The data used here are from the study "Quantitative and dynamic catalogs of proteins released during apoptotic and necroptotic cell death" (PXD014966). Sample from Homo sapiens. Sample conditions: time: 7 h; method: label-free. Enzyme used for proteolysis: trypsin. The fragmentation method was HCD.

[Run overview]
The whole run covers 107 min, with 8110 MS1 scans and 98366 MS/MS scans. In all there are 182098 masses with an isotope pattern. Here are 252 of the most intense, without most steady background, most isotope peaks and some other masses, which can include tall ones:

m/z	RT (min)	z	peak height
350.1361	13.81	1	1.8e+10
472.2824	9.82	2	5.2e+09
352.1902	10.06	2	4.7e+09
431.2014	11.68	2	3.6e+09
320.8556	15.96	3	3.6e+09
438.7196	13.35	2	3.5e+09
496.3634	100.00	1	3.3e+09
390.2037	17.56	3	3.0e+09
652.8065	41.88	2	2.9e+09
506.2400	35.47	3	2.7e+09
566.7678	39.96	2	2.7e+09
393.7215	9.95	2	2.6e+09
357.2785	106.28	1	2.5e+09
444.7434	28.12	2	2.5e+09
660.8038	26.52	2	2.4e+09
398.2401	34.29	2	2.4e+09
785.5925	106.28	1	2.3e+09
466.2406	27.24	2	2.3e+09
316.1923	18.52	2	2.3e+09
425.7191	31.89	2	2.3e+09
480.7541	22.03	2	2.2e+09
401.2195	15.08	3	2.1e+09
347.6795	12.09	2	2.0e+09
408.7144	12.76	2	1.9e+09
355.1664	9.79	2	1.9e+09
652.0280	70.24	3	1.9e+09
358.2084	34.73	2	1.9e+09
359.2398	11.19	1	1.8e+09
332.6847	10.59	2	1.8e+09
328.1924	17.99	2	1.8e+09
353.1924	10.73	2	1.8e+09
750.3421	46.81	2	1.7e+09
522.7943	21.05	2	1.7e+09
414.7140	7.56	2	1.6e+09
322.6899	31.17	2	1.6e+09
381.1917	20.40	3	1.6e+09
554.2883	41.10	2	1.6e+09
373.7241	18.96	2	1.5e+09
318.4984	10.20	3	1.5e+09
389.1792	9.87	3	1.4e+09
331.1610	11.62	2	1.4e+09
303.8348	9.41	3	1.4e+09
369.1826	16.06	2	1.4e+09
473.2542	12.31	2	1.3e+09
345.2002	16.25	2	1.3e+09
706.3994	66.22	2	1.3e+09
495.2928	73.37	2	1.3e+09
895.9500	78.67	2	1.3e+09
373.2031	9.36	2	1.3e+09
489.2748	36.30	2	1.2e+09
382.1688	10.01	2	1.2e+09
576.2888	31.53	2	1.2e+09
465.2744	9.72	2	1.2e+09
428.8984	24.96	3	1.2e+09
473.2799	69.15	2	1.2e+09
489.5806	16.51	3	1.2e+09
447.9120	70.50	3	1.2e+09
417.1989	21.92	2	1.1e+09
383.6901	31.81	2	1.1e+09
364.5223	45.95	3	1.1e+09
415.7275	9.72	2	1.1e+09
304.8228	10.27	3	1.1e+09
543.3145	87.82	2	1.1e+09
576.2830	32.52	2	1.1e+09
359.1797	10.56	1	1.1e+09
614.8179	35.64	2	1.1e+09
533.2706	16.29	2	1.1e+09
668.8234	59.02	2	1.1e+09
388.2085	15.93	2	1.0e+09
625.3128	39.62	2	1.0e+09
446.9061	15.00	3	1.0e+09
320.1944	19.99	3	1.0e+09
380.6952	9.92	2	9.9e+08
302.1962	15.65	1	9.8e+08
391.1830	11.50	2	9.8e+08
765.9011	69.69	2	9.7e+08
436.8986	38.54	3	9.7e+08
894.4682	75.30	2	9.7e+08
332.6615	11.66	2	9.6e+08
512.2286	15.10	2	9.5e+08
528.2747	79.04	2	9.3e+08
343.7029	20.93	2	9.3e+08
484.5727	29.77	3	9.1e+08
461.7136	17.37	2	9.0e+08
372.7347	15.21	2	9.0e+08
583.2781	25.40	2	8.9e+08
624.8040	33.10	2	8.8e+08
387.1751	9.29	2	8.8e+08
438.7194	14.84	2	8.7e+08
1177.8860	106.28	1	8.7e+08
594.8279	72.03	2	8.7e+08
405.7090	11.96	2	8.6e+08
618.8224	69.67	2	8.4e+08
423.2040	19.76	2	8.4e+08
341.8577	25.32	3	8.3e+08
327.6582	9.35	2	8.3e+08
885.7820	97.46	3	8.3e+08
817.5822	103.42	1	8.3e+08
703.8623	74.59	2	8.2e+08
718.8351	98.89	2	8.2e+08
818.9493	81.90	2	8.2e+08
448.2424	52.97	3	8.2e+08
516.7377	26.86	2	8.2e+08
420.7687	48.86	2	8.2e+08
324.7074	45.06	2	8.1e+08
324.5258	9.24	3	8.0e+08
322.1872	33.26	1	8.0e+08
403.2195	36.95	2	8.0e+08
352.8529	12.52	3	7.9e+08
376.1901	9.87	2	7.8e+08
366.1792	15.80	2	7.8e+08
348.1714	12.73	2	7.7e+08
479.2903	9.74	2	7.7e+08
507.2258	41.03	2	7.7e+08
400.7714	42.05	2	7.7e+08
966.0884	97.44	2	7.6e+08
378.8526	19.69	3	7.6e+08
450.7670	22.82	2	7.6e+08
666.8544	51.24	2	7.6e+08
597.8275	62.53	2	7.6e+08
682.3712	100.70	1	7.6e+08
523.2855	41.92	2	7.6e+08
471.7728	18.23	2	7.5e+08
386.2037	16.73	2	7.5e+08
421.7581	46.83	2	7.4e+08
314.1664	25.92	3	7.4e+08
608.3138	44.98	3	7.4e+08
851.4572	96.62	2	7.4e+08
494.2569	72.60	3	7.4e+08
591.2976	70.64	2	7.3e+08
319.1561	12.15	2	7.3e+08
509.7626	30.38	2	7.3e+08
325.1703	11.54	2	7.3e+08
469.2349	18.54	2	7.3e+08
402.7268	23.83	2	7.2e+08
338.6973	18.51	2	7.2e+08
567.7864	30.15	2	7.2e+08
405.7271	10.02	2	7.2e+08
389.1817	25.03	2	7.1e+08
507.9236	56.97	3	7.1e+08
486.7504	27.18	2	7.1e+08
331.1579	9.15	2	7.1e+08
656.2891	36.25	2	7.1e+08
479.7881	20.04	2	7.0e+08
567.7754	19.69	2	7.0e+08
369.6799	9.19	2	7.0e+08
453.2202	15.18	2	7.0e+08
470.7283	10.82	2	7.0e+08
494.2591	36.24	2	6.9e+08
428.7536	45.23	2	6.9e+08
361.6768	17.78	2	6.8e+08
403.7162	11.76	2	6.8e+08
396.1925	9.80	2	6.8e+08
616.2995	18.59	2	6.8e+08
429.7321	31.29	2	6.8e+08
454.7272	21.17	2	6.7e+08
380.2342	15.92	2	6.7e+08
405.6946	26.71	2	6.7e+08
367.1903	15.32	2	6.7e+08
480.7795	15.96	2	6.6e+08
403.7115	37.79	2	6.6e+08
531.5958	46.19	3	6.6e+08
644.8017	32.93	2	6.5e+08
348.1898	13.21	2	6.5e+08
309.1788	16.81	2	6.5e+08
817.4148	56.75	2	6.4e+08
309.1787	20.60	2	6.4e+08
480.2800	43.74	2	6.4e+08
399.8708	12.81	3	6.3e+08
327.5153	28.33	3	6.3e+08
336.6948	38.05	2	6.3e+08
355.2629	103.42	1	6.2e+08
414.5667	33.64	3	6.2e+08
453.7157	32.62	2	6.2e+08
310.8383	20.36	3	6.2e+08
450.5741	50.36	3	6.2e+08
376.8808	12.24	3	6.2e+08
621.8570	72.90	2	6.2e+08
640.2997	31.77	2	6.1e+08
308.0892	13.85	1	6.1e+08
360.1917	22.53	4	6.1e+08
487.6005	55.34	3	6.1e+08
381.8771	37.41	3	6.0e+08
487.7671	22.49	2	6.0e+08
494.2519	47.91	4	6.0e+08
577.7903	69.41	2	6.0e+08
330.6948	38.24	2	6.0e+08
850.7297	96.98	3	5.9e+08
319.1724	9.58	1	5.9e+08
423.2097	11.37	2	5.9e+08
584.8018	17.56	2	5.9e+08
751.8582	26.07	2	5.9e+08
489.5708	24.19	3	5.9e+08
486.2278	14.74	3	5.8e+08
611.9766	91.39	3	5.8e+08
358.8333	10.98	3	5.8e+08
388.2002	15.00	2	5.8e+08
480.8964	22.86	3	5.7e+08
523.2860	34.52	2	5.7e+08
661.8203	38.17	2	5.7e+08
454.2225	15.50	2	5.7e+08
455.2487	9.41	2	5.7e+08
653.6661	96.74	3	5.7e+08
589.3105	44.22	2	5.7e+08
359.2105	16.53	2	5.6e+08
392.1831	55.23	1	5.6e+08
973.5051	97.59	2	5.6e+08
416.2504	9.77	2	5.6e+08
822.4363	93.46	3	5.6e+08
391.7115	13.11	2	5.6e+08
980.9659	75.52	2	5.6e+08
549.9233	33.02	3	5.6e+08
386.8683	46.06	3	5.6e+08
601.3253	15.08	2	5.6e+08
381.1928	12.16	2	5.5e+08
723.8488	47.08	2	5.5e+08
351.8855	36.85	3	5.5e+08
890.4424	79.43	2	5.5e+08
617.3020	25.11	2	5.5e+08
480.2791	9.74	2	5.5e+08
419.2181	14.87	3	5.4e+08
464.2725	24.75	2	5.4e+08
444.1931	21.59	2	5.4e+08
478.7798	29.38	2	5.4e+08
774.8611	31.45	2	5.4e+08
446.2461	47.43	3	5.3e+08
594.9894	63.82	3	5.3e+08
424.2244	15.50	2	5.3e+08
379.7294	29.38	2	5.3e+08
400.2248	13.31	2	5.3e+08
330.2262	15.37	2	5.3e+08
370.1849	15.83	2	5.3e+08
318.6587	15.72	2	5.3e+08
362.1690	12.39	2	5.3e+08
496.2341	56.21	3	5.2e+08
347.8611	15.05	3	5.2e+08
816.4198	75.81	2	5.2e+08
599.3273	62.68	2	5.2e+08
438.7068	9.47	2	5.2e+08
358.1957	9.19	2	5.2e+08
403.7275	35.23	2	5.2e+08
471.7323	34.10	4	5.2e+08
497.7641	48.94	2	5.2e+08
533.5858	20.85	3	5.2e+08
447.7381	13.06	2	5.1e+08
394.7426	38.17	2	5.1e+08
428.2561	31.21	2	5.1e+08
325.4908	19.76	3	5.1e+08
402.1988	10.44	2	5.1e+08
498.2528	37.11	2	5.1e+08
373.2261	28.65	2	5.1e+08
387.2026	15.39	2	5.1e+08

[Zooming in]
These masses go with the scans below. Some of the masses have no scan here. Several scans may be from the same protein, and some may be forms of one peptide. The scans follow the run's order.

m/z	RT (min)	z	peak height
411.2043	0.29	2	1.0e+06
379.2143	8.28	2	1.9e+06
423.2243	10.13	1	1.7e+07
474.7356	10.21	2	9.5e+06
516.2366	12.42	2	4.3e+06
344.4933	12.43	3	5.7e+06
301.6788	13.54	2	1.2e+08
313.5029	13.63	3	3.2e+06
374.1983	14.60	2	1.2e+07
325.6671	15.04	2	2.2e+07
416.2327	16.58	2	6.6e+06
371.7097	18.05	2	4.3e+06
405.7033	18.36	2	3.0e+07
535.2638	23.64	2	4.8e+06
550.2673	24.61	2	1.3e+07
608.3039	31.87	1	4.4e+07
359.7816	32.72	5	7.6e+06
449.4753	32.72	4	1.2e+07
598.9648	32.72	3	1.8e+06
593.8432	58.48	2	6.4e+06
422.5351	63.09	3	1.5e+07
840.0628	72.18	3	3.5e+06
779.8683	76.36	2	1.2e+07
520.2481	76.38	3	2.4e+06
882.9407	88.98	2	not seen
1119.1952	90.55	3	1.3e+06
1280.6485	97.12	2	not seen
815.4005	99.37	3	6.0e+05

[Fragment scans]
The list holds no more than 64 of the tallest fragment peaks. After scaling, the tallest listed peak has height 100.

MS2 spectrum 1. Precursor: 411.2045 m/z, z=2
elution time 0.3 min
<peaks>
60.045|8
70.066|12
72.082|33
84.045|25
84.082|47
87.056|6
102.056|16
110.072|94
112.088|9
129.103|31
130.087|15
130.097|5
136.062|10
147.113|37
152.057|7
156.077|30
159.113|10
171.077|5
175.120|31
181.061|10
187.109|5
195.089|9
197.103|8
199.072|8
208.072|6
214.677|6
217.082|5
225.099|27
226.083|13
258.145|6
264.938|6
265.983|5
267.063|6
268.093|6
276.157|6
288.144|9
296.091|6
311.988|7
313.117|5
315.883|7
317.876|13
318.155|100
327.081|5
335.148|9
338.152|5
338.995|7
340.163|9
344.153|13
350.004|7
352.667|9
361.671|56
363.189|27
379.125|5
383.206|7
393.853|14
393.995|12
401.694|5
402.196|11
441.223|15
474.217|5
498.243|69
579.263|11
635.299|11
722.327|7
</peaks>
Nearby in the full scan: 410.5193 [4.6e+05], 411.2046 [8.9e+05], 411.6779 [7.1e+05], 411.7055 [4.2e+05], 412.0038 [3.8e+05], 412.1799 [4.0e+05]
Interpretation: VSHGHER
Confidence: secure
Marked peaks: {"60.045": "imm S", "72.082": "imm V", "84.045": "imm E-H2O", "102.056": "imm E", "110.072": "imm H", "112.088": "imm R-NH3", "159.113": "a2", "175.120": "y1", "187.109": "b2", "195.089": "internal-HG", "197.103": "internal-SH-CO", "225.099": "internal-SH", "318.155": "y5++", "352.667": "y6-H2O++", "361.671": "y6++", "402.196": "p-H2O++", "441.223": "y3", "498.243": "y4", "635.299": "y5", "722.327": "y6"}

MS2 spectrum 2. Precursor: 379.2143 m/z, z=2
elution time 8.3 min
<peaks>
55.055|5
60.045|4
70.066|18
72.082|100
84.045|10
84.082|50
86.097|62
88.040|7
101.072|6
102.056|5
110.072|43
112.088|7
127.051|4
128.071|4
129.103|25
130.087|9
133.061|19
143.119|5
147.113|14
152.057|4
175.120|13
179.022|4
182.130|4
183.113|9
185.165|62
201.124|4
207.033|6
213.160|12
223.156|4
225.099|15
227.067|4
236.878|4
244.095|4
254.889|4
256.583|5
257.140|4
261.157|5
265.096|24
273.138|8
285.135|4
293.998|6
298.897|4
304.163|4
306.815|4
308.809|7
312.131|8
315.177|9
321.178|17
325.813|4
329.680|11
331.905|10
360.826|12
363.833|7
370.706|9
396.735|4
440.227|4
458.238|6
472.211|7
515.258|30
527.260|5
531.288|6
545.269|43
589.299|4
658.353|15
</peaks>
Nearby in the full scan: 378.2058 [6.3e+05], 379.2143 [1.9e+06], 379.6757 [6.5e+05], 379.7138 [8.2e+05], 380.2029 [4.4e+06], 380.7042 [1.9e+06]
Interpretation: VLSHSSK
Confidence: probable
Marked peaks: {"60.045": "imm S", "72.082": "imm V", "84.082": "imm K-NH3", "86.097": "imm L/I", "110.072": "imm H", "129.103": "y1-H2O", "130.087": "y1-NH3", "147.113": "y1", "183.113": "internal-LS-H2O", "185.165": "a2", "201.124": "internal-LS", "213.160": "b2", "225.099": "internal-SH", "273.138": "y5++", "312.131": "internal-SHS", "321.178": "y3", "329.680": "y6++", "370.706": "p-NH3++", "440.227": "y4-H2O", "458.238": "y4", "527.260": "y5-H2O", "545.269": "y5", "658.353": "y6"}

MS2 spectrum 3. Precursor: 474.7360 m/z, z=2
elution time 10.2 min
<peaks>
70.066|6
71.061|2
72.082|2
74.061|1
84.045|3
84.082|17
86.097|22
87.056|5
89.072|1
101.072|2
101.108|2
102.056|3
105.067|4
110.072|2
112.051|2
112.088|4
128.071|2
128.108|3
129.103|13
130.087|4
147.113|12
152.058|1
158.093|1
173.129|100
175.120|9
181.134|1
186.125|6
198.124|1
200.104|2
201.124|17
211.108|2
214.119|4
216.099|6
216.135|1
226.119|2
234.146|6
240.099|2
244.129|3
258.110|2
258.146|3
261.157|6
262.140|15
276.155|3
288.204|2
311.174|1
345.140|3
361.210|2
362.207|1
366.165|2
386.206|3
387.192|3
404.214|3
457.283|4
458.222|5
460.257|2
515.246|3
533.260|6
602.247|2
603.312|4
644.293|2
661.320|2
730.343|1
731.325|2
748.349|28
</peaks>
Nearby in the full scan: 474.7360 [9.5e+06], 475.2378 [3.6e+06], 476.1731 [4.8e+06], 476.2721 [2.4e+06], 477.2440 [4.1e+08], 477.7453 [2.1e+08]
Interpretation: SISQEQEK
Confidence: secure
Marked peaks: {"84.045": "imm E-H2O", "84.082": "imm K-NH3", "86.097": "imm L/I", "101.072": "imm Q", "101.108": "imm K", "102.056": "imm E", "129.103": "y1-H2O", "130.087": "y1-NH3", "147.113": "y1", "173.129": "a2", "201.124": "b2", "216.099": "internal-SQ", "240.099": "internal-QE-H2O", "258.110": "internal-QE", "258.146": "y2-H2O", "276.155": "y2", "345.140": "internal-SQE", "366.165": "y6-NH3++", "386.206": "y3-H2O", "387.192": "y3-NH3", "404.214": "y3", "458.222": "internal-ISQE", "515.246": "y4-H2O", "533.260": "y4", "644.293": "y5-NH3", "661.320": "y5", "730.343": "y6-H2O", "731.325": "y6-NH3", "748.349": "y6"}

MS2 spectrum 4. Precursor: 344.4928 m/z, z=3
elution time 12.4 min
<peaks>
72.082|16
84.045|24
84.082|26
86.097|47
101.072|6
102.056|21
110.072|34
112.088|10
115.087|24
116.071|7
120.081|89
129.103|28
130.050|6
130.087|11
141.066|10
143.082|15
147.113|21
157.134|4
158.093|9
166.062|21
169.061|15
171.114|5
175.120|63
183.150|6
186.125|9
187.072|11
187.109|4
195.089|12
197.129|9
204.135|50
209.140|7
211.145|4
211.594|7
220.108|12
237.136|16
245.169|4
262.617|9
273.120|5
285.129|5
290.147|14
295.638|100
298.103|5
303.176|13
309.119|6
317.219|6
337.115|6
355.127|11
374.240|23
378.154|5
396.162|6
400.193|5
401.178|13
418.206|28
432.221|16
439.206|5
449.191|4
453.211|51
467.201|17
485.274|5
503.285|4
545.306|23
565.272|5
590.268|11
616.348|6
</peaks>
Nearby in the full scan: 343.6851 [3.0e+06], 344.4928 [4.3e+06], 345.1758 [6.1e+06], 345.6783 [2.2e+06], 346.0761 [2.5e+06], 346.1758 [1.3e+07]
Interpretation: GHSNAFQDR
Confidence: secure
Marked peaks: {"84.045": "imm Q-NH3", "101.072": "imm Q", "110.072": "imm H", "112.088": "imm R-NH3", "120.081": "imm F", "158.093": "y1-NH3", "175.120": "y1", "195.089": "b2", "273.120": "y2-NH3", "290.147": "y2", "378.154": "b4-H2O", "396.162": "b4", "400.193": "y3-H2O", "401.178": "y3-NH3", "418.206": "y3", "439.206": "a5", "449.191": "b5-H2O", "467.201": "b5", "565.272": "y4"}

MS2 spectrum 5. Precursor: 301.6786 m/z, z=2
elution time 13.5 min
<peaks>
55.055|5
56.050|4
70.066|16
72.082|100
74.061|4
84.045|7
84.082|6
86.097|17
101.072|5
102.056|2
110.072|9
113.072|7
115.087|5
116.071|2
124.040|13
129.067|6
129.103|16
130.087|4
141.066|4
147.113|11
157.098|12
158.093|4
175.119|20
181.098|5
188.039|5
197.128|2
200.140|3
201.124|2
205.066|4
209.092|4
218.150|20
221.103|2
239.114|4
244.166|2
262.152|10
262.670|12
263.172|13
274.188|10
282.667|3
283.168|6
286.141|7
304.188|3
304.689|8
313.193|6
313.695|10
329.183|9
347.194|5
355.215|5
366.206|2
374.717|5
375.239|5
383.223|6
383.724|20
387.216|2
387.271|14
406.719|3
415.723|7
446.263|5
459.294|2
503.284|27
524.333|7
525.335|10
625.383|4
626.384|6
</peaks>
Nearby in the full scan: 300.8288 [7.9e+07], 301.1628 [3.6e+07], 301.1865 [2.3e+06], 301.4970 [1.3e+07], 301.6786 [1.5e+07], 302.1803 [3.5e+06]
Interpretation: no peptide assigned

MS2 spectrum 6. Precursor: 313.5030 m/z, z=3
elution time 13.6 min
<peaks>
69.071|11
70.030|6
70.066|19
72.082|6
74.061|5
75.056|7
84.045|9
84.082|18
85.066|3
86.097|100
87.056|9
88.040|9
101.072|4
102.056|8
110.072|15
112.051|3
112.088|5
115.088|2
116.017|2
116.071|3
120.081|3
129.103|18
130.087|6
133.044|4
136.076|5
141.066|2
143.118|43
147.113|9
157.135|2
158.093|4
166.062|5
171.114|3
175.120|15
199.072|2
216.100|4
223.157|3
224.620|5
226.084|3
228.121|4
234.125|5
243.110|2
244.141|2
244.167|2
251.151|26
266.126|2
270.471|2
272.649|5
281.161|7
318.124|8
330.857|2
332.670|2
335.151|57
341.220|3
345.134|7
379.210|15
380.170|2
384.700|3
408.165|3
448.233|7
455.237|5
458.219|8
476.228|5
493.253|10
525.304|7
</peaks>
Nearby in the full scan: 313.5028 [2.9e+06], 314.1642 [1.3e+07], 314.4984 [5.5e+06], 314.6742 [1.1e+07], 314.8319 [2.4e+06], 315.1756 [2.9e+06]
Interpretation: GINESYKK
Confidence: uncertain
Marked peaks: {"74.061": "y1++", "84.045": "imm E-H2O", "84.082": "imm K-NH3", "86.097": "imm L/I", "87.056": "imm N", "102.056": "imm E", "129.103": "y1-H2O", "130.087": "y1-NH3", "136.076": "imm Y", "143.118": "a2", "147.113": "y1", "171.114": "b2", "384.700": "y6++", "525.304": "y4"}

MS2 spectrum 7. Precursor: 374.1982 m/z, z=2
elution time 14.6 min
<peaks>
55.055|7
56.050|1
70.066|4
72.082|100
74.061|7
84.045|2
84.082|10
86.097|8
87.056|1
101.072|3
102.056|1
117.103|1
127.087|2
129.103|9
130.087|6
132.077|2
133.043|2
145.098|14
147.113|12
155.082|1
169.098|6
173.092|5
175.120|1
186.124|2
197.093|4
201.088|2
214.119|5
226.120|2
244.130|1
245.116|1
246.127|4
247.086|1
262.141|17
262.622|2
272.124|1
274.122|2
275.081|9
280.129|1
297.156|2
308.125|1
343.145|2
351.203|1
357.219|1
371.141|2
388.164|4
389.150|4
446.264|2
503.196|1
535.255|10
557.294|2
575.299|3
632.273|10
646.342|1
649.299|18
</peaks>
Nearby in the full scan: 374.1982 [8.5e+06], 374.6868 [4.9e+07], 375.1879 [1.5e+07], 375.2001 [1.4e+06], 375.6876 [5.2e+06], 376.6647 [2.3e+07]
Interpretation: TAEALDK
Confidence: secure
Marked peaks: {"74.061": "a1", "84.045": "imm E-H2O", "84.082": "imm K-NH3", "86.097": "imm L/I", "102.056": "imm E", "129.103": "y1-H2O", "130.087": "y1-NH3", "145.098": "a2", "147.113": "y1", "155.082": "b2-H2O", "173.092": "b2", "244.130": "y2-H2O", "245.116": "y2-NH3", "262.141": "y2", "272.124": "internal-AEA", "446.264": "y4", "557.294": "y5-H2O", "575.299": "y5", "646.342": "y6"}

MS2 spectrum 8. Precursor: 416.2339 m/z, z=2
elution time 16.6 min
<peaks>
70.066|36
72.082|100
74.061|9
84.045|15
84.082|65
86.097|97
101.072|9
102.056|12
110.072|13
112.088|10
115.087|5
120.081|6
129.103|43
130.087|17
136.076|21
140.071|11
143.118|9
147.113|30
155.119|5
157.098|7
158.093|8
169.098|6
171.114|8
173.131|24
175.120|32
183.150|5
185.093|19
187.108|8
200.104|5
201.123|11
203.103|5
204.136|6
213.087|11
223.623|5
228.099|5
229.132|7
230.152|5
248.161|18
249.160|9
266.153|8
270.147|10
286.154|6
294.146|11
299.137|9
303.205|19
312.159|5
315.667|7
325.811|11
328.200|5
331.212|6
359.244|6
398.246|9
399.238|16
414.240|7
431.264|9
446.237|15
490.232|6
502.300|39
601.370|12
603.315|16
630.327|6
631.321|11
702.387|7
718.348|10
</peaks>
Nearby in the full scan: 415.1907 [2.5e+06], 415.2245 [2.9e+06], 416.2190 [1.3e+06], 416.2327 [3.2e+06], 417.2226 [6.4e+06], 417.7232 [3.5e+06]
Interpretation: ETVAQGVK
Confidence: secure
Marked peaks: {"72.082": "imm V", "74.061": "imm T", "84.045": "imm E-H2O", "84.082": "imm K-NH3", "101.072": "imm Q", "102.056": "a1", "129.103": "y1-H2O", "130.087": "y1-NH3", "147.113": "y1", "203.103": "a2", "213.087": "b2-H2O", "303.205": "y3", "312.159": "b3-H2O", "414.240": "y4-NH3", "431.264": "y4", "502.300": "y5", "601.370": "y6"}

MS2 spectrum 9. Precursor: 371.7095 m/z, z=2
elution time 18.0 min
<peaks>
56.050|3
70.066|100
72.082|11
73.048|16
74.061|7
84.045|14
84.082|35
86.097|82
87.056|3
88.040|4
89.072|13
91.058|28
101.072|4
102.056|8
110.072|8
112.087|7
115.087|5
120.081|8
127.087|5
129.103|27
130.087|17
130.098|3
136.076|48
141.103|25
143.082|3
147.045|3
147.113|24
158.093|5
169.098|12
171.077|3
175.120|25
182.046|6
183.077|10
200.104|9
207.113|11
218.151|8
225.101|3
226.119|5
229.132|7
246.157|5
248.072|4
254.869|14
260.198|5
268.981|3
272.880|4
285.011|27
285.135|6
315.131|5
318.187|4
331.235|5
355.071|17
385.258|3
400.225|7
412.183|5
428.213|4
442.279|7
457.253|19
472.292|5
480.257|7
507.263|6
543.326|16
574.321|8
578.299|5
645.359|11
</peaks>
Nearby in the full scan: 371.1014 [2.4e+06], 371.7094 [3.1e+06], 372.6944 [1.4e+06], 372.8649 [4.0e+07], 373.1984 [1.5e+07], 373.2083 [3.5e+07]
Interpretation: PAGADLAK
Confidence: secure
Marked peaks: {"70.066": "imm P", "84.082": "imm K-NH3", "86.097": "imm L/I", "88.040": "imm D", "129.103": "y1-H2O", "130.087": "y1-NH3", "141.103": "a2", "147.113": "y1", "169.098": "b2", "200.104": "internal-AGA", "218.151": "y2", "226.119": "b3", "315.131": "internal-AGAD", "331.235": "y3", "412.183": "b5", "507.263": "b6-H2O", "574.321": "y6", "578.299": "b7-H2O", "645.359": "y7"}

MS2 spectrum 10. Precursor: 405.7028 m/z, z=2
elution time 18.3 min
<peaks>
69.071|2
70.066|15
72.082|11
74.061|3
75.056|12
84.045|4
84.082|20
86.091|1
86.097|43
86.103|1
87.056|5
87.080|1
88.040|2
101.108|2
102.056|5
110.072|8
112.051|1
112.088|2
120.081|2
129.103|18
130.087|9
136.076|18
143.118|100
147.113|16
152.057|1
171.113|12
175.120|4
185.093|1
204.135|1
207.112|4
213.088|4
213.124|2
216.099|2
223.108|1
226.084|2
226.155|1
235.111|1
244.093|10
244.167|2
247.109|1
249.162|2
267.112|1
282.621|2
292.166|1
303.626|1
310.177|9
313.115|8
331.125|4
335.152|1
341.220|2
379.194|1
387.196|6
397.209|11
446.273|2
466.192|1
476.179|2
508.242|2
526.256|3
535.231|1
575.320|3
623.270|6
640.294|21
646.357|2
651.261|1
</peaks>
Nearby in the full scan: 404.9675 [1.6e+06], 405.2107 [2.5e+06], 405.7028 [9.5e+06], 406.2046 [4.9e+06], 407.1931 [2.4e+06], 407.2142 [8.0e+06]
Interpretation: GINESYK
Confidence: secure
Marked peaks: {"84.045": "imm E-H2O", "84.082": "imm K-NH3", "86.097": "imm L/I", "87.056": "imm N", "101.108": "imm K", "102.056": "imm E", "129.103": "y1-H2O", "130.087": "y1-NH3", "136.076": "imm Y", "143.118": "a2", "147.113": "y1", "171.113": "b2", "216.099": "internal-NE-CO", "226.084": "internal-NE-H2O", "244.093": "internal-NE", "292.166": "y2-H2O", "310.177": "y2", "313.115": "internal-NES-H2O", "331.125": "internal-NES", "397.209": "y3", "508.242": "y4-H2O", "526.256": "y4", "623.270": "y5-NH3", "640.294": "y5"}

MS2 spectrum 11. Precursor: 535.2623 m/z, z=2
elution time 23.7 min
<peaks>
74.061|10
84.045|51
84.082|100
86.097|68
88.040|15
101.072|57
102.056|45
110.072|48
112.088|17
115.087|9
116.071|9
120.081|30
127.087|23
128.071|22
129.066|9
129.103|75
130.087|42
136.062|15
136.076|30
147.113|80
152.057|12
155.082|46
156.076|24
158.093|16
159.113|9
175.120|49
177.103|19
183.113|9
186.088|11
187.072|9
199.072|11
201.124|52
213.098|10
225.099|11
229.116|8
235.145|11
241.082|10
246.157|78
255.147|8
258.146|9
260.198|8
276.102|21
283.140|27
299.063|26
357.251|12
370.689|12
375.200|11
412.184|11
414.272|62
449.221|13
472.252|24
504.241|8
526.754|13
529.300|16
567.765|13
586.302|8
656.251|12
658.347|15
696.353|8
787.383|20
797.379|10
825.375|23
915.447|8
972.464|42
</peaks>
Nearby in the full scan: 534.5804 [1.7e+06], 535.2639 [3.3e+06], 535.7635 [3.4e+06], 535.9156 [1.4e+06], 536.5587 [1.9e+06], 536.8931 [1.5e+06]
Interpretation: PGQEEDGPLK
Confidence: secure
Marked peaks: {"84.045": "imm E-H2O", "84.082": "imm K-NH3", "86.097": "imm L/I", "88.040": "imm D", "101.072": "imm Q", "102.056": "imm E", "127.087": "a2", "129.103": "y1-H2O", "130.087": "y1-NH3", "147.113": "y1", "155.082": "b2", "255.147": "a3", "260.198": "y2", "283.140": "b3", "357.251": "y3", "412.184": "b4", "414.272": "y4", "449.221": "y8-H2O++", "526.754": "p-NH3++", "529.300": "y5", "656.251": "b6", "658.347": "y6", "787.383": "y7", "915.447": "y8", "972.464": "y9"}

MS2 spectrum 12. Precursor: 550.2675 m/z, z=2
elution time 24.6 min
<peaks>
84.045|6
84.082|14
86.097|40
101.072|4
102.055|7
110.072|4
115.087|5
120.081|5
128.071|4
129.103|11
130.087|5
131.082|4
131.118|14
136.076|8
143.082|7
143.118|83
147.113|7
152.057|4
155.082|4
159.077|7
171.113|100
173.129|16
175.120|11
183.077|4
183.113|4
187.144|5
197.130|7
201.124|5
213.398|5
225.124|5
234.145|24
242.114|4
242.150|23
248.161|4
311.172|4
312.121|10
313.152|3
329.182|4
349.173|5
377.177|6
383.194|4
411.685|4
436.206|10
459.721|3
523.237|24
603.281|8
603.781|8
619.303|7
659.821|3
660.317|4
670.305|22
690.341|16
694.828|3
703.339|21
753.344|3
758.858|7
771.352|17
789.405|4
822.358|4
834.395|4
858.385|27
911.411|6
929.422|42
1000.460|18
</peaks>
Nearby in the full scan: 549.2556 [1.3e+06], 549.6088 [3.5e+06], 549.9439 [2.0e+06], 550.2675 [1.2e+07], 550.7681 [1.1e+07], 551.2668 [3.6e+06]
Interpretation: VAASTFSSDSK
Confidence: secure
Marked peaks: {"84.082": "imm K-NH3", "115.087": "internal-AA-CO", "120.081": "imm F", "129.103": "y1-H2O", "130.087": "y1-NH3", "131.082": "internal-AS-CO", "143.082": "internal-AA", "143.118": "a2", "147.113": "y1", "159.077": "internal-AS", "171.113": "b2", "234.145": "y2", "242.150": "b3", "311.172": "b4-H2O", "329.182": "b4", "349.173": "y3", "377.177": "y7-H2O++", "436.206": "y4", "523.237": "y5", "670.305": "y6", "753.344": "y7-H2O", "771.352": "y7", "858.385": "y8", "911.411": "y9-H2O", "929.422": "y9", "1000.460": "y10"}

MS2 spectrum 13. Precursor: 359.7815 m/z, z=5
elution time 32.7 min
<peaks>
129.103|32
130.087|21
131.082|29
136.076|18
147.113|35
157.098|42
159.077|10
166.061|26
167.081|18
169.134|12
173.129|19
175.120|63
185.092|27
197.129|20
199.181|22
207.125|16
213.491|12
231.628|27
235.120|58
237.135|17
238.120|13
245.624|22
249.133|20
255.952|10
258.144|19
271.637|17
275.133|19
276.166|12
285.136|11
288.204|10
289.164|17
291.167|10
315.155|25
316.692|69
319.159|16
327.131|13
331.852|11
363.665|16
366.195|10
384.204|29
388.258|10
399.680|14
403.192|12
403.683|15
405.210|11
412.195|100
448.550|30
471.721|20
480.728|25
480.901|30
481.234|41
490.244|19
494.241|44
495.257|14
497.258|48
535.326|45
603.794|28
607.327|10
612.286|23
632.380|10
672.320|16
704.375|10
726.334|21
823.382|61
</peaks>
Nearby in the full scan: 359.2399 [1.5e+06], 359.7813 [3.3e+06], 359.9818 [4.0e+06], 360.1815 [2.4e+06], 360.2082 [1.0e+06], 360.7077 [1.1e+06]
Interpretation: VPSAPHFVHPNDHANR
Confidence: secure
Marked peaks: {"169.134": "a2", "175.120": "y1", "197.129": "b2", "249.133": "y4++", "275.133": "y7+++", "289.164": "y2", "327.131": "internal-PND", "363.665": "y6++", "384.204": "internal-HFV", "403.192": "y7-H2O++", "403.683": "y7-NH3++", "412.195": "y7++", "448.550": "y11+++", "471.721": "y8-H2O++", "480.728": "y8++", "480.901": "y12+++", "481.234": "y12+++ isotope", "490.244": "internal-PSAPH", "497.258": "y4", "603.794": "y10++", "612.286": "y5", "672.320": "y11++", "726.334": "y6", "823.382": "y7"}

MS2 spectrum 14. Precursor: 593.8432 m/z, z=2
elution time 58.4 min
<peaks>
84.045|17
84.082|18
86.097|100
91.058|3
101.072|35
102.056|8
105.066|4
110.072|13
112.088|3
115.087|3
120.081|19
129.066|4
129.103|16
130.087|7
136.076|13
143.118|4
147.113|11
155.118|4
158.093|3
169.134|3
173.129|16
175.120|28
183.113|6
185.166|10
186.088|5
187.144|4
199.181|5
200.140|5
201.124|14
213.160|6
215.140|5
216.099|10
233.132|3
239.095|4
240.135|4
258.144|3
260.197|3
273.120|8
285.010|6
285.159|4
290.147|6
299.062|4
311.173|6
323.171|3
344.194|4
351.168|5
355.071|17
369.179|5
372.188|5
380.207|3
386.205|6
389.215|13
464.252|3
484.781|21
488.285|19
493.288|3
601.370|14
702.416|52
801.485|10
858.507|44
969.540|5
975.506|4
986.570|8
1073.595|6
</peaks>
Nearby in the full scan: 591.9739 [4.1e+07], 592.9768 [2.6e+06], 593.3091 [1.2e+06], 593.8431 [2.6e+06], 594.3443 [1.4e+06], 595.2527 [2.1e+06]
Interpretation: LSQGVTLVVDR
Confidence: secure
Marked peaks: {"84.045": "imm Q-NH3", "86.097": "imm L/I", "101.072": "imm Q", "112.088": "imm R-NH3", "158.093": "y1-NH3", "173.129": "a2", "175.120": "y1", "183.113": "b2-H2O", "185.166": "internal-LV-CO", "186.088": "internal-QG", "187.144": "internal-TL-CO", "201.124": "b2", "213.160": "internal-LV", "215.140": "internal-TL", "216.099": "internal-SQ", "240.135": "internal-GVT-H2O", "258.144": "internal-GVT", "273.120": "y2-NH3", "285.159": "internal-QGV", "290.147": "y2", "311.173": "b3-H2O", "369.179": "b4-NH3", "372.188": "y3-NH3", "386.205": "b4", "389.215": "y3", "484.781": "y9-H2O++", "488.285": "y4", "601.370": "y5", "702.416": "y6", "801.485": "y7", "858.507": "y8", "969.540": "y9-NH3", "986.570": "y9", "1073.595": "y10"}

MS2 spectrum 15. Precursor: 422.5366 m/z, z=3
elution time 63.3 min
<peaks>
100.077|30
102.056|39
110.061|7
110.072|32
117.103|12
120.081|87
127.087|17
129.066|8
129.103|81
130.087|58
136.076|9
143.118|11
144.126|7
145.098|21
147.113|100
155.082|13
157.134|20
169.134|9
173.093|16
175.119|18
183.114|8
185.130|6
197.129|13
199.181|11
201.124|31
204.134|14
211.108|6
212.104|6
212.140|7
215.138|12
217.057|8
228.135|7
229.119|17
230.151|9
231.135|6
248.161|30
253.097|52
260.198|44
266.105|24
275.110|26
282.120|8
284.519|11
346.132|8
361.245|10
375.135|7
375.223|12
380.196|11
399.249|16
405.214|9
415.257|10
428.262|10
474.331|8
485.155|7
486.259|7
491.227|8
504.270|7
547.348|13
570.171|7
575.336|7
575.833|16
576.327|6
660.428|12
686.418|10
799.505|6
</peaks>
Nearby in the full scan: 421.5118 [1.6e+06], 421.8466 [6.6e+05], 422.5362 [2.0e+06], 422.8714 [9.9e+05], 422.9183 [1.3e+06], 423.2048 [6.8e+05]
Interpretation: none found

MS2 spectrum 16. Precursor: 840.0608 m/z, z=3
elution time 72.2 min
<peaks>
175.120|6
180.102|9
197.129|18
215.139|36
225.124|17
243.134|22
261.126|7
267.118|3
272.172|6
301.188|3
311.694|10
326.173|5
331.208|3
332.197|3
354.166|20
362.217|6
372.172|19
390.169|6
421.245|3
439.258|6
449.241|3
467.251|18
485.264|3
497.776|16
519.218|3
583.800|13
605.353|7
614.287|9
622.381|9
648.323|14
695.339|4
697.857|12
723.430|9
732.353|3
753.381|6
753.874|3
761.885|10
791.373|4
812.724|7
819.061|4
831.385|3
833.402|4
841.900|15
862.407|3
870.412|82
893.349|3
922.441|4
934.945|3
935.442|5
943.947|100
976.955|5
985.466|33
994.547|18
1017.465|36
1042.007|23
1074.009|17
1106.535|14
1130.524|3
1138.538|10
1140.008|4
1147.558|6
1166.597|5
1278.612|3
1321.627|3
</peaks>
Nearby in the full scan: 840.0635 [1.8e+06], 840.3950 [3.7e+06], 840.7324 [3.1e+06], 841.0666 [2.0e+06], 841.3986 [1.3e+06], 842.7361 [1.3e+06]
Interpretation: ELELM(ox)FGC(cam)QVEGDAAETPPRPR
Confidence: secure
Marked peaks: {"175.120": "y1", "215.139": "a2", "225.124": "b2-H2O", "243.134": "b2", "261.126": "internal-LM(ox)", "272.172": "y2", "311.694": "y5++", "354.166": "b3-H2O", "362.217": "y6++", "390.169": "internal-ELM(ox)", "467.251": "b4-H2O", "485.264": "b4", "497.776": "y9++", "583.800": "y11++", "605.353": "y5-NH3", "614.287": "b5-H2O", "622.381": "y5", "648.323": "y12++", "697.857": "y13++", "723.430": "y6", "761.885": "y14++", "841.900": "y15++", "870.412": "y16++", "934.945": "y17-H2O++", "935.442": "y17-NH3++", "943.947": "y17++", "985.466": "y18-CH4SO++", "994.547": "y9", "1017.465": "y18++", "1042.007": "y19-CH4SO++", "1074.009": "y19++", "1106.535": "y20-CH4SO++", "1138.538": "y20++", "1166.597": "y11", "1278.612": "y12-NH3"}

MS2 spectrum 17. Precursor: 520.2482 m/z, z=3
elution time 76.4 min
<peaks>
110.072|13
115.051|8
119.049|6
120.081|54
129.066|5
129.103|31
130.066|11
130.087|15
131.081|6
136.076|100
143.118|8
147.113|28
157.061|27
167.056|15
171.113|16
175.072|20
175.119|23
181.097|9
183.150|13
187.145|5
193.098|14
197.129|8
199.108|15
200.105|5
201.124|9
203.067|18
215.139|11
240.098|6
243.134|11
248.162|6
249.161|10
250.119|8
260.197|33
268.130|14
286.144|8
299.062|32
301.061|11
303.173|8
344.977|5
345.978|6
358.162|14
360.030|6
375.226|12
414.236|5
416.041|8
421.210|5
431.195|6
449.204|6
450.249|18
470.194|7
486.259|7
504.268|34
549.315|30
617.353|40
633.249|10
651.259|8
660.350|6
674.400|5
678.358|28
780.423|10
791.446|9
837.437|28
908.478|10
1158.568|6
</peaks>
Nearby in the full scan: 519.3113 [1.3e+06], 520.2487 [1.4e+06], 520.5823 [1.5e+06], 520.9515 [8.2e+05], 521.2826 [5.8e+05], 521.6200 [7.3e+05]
Interpretation: SDPTSYAGYIEDLK
Confidence: secure
Marked peaks: {"129.103": "y1-H2O", "130.087": "y1-NH3", "136.076": "imm Y", "147.113": "y1", "175.072": "a2", "203.067": "b2", "260.197": "y2", "358.162": "internal-IED", "375.226": "y3", "449.204": "internal-PTSY", "470.194": "b5-H2O", "486.259": "y4-H2O", "504.268": "y4", "617.353": "y5", "633.249": "b6-H2O", "651.259": "b6", "780.423": "y6", "837.437": "y7", "908.478": "y8", "1158.568": "y10"}

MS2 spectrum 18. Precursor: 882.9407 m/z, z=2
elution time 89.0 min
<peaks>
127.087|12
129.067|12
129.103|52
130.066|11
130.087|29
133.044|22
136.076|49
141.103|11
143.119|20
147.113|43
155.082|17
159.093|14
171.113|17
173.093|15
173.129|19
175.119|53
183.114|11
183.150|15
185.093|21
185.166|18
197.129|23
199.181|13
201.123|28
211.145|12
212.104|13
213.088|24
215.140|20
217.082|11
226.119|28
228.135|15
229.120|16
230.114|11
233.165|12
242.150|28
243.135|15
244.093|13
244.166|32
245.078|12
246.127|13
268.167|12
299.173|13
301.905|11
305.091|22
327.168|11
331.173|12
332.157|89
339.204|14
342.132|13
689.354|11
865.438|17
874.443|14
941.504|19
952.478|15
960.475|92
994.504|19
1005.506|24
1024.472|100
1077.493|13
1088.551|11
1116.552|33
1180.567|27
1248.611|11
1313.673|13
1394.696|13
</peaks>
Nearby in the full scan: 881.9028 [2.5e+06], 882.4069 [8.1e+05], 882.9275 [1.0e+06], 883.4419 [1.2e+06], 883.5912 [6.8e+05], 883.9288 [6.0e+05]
Interpretation: AAVETLGVPC(cam)FLGGM(ox)AR
Confidence: outside chance
Marked peaks: {"133.044": "imm C(cam)", "175.119": "y1", "242.150": "b3", "960.475": "y9-CH4SO", "1024.472": "y9", "1180.567": "y11", "1394.696": "y13"}

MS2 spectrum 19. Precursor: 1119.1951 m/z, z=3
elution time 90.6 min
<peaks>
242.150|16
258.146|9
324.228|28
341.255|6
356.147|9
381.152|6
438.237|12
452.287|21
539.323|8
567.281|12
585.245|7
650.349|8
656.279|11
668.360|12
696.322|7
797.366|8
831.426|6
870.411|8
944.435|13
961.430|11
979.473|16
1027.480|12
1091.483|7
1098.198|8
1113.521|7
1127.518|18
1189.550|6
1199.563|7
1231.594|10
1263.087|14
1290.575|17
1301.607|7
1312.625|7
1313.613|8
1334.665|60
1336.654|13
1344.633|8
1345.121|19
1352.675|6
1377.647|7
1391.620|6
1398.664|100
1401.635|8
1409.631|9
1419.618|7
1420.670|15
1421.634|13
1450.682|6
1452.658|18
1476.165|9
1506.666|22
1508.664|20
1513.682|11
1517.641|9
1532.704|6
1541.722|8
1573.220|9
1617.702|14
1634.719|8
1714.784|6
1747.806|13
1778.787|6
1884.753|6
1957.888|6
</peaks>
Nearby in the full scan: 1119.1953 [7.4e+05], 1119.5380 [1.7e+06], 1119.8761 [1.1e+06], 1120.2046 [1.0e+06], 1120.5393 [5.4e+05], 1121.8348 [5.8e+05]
Interpretation: PIIQSEYGAETIAGFHQDPPLM(ox)FTEEYQK
Confidence: secure
Marked peaks: {"242.150": "internal-IQ", "258.146": "y2-NH3", "324.228": "b3", "381.152": "internal-HQD", "438.237": "y3", "452.287": "b4", "539.323": "b5", "567.281": "y4", "650.349": "b6-H2O", "668.360": "b6", "696.322": "y5", "797.366": "y6", "831.426": "b7", "944.435": "y7", "979.473": "b18++", "1027.480": "y17++", "1091.483": "y8", "1113.521": "p-NH3+++", "1189.550": "b11", "1263.087": "y22++", "1301.607": "y10", "1312.625": "y23-CH4SO++", "1334.665": "y11-CH4SO", "1344.633": "y23++", "1398.664": "y11", "1450.682": "b26-H2O++", "1452.658": "y25++", "1513.682": "y12", "1532.704": "b27-NH3++", "1573.220": "y27++", "1778.787": "y14"}

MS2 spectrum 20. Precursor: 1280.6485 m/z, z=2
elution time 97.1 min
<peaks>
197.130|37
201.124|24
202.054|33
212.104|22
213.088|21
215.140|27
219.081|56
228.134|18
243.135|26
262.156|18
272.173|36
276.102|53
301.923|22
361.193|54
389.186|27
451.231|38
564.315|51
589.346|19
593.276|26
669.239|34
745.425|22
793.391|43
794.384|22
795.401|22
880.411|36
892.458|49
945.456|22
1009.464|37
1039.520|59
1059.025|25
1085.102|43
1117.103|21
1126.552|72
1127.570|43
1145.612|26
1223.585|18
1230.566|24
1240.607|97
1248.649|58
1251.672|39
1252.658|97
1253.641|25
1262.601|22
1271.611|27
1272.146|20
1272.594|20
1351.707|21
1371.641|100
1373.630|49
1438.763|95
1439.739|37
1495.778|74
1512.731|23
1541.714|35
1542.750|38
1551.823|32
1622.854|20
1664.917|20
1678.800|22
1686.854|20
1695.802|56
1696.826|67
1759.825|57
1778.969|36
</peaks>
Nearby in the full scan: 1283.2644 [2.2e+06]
Interpretation: C(pyrocam)PSPPM(ox)INLISVGGQHQGVFGLPR
Confidence: outside chance
Marked peaks: {"272.173": "y2", "589.346": "y5", "669.239": "b6", "745.425": "y7", "945.456": "b9-CH4SO", "1009.464": "b9", "1085.102": "y21-CH4SO++", "1117.103": "y21++", "1248.649": "p-CH4SO++", "1252.658": "y12", "1272.146": "p-NH3++", "1351.707": "y13", "1438.763": "y14", "1551.823": "y15", "1664.917": "y16", "1778.969": "y17"}

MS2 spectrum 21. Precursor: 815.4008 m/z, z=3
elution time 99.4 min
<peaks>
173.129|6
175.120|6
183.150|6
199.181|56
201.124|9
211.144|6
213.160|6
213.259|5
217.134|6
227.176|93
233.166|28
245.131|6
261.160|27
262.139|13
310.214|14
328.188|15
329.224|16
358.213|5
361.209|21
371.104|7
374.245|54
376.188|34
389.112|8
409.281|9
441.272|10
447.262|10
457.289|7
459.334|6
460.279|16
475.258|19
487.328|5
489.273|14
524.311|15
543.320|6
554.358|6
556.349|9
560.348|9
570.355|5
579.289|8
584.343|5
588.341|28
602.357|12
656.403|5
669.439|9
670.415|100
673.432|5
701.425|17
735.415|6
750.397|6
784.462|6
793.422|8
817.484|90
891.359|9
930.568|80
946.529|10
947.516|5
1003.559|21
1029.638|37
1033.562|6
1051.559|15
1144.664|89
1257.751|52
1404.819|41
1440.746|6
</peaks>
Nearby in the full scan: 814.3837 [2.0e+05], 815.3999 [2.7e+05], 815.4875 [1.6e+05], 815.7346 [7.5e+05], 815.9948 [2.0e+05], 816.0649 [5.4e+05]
Interpretation: C(pyrocam)SSAFQNLLPFYSPVVEDFIK
Confidence: outside chance
Marked peaks: {"371.104": "b4-H2O", "389.112": "b4", "750.397": "y6", "891.359": "b8", "946.529": "y8", "1033.562": "y9", "1440.746": "y12"}

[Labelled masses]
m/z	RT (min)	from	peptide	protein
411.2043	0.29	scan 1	VSHGHER	ELOA
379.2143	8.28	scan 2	VLSHSSK	ILVBL
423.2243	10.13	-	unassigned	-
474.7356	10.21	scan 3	SISQEQEK	TBC1D15
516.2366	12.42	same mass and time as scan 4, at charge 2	GHSNAFQDR	ELOA
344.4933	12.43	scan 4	GHSNAFQDR	ELOA
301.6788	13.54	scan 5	unassigned	-
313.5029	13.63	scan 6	GINESYKK (uncertain)	PPT1, if the peptide is right
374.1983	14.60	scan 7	TAEALDK	ACSL1
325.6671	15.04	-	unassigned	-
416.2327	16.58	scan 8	ETVAQGVK	SAAL1
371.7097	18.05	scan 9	PAGADLAK	ELOA
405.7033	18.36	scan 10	GINESYK	PPT1
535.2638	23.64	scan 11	PGQEEDGPLK	TAF6
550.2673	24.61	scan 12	VAASTFSSDSK	UTP18
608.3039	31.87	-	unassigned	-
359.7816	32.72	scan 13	VPSAPHFVHPNDHANR	GNL3L
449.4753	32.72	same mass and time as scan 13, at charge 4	VPSAPHFVHPNDHANR	GNL3L
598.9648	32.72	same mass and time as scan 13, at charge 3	VPSAPHFVHPNDHANR	GNL3L
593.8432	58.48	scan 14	LSQGVTLVVDR	DTYMK
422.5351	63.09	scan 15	unassigned	-
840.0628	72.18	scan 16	ELELM(ox)FGC(cam)QVEGDAAETPPRPR	MAP2K1
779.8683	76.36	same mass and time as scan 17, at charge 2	SDPTSYAGYIEDLK	ATP1B3
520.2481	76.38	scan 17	SDPTSYAGYIEDLK	ATP1B3
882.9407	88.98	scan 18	AAVETLGVPC(cam)FLGGM(ox)AR (only a guess)	ILVBL, if the peptide is right
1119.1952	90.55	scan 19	PIIQSEYGAETIAGFHQDPPLM(ox)FTEEYQK	GUSB
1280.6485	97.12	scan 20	C(pyrocam)PSPPM(ox)INLISVGGQHQGVFGLPR (only a guess)	PPT1, if the peptide is right
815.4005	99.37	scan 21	C(pyrocam)SSAFQNLLPFYSPVVEDFIK (only a guess)	SAAL1, if the peptide is right

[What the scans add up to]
- Scans 1, 4 and 9: 3 peptides of Elongin-A (ELOA, Q14241). These scans cover residues 145-151, 213-221 and 465-472 of its 772 residues.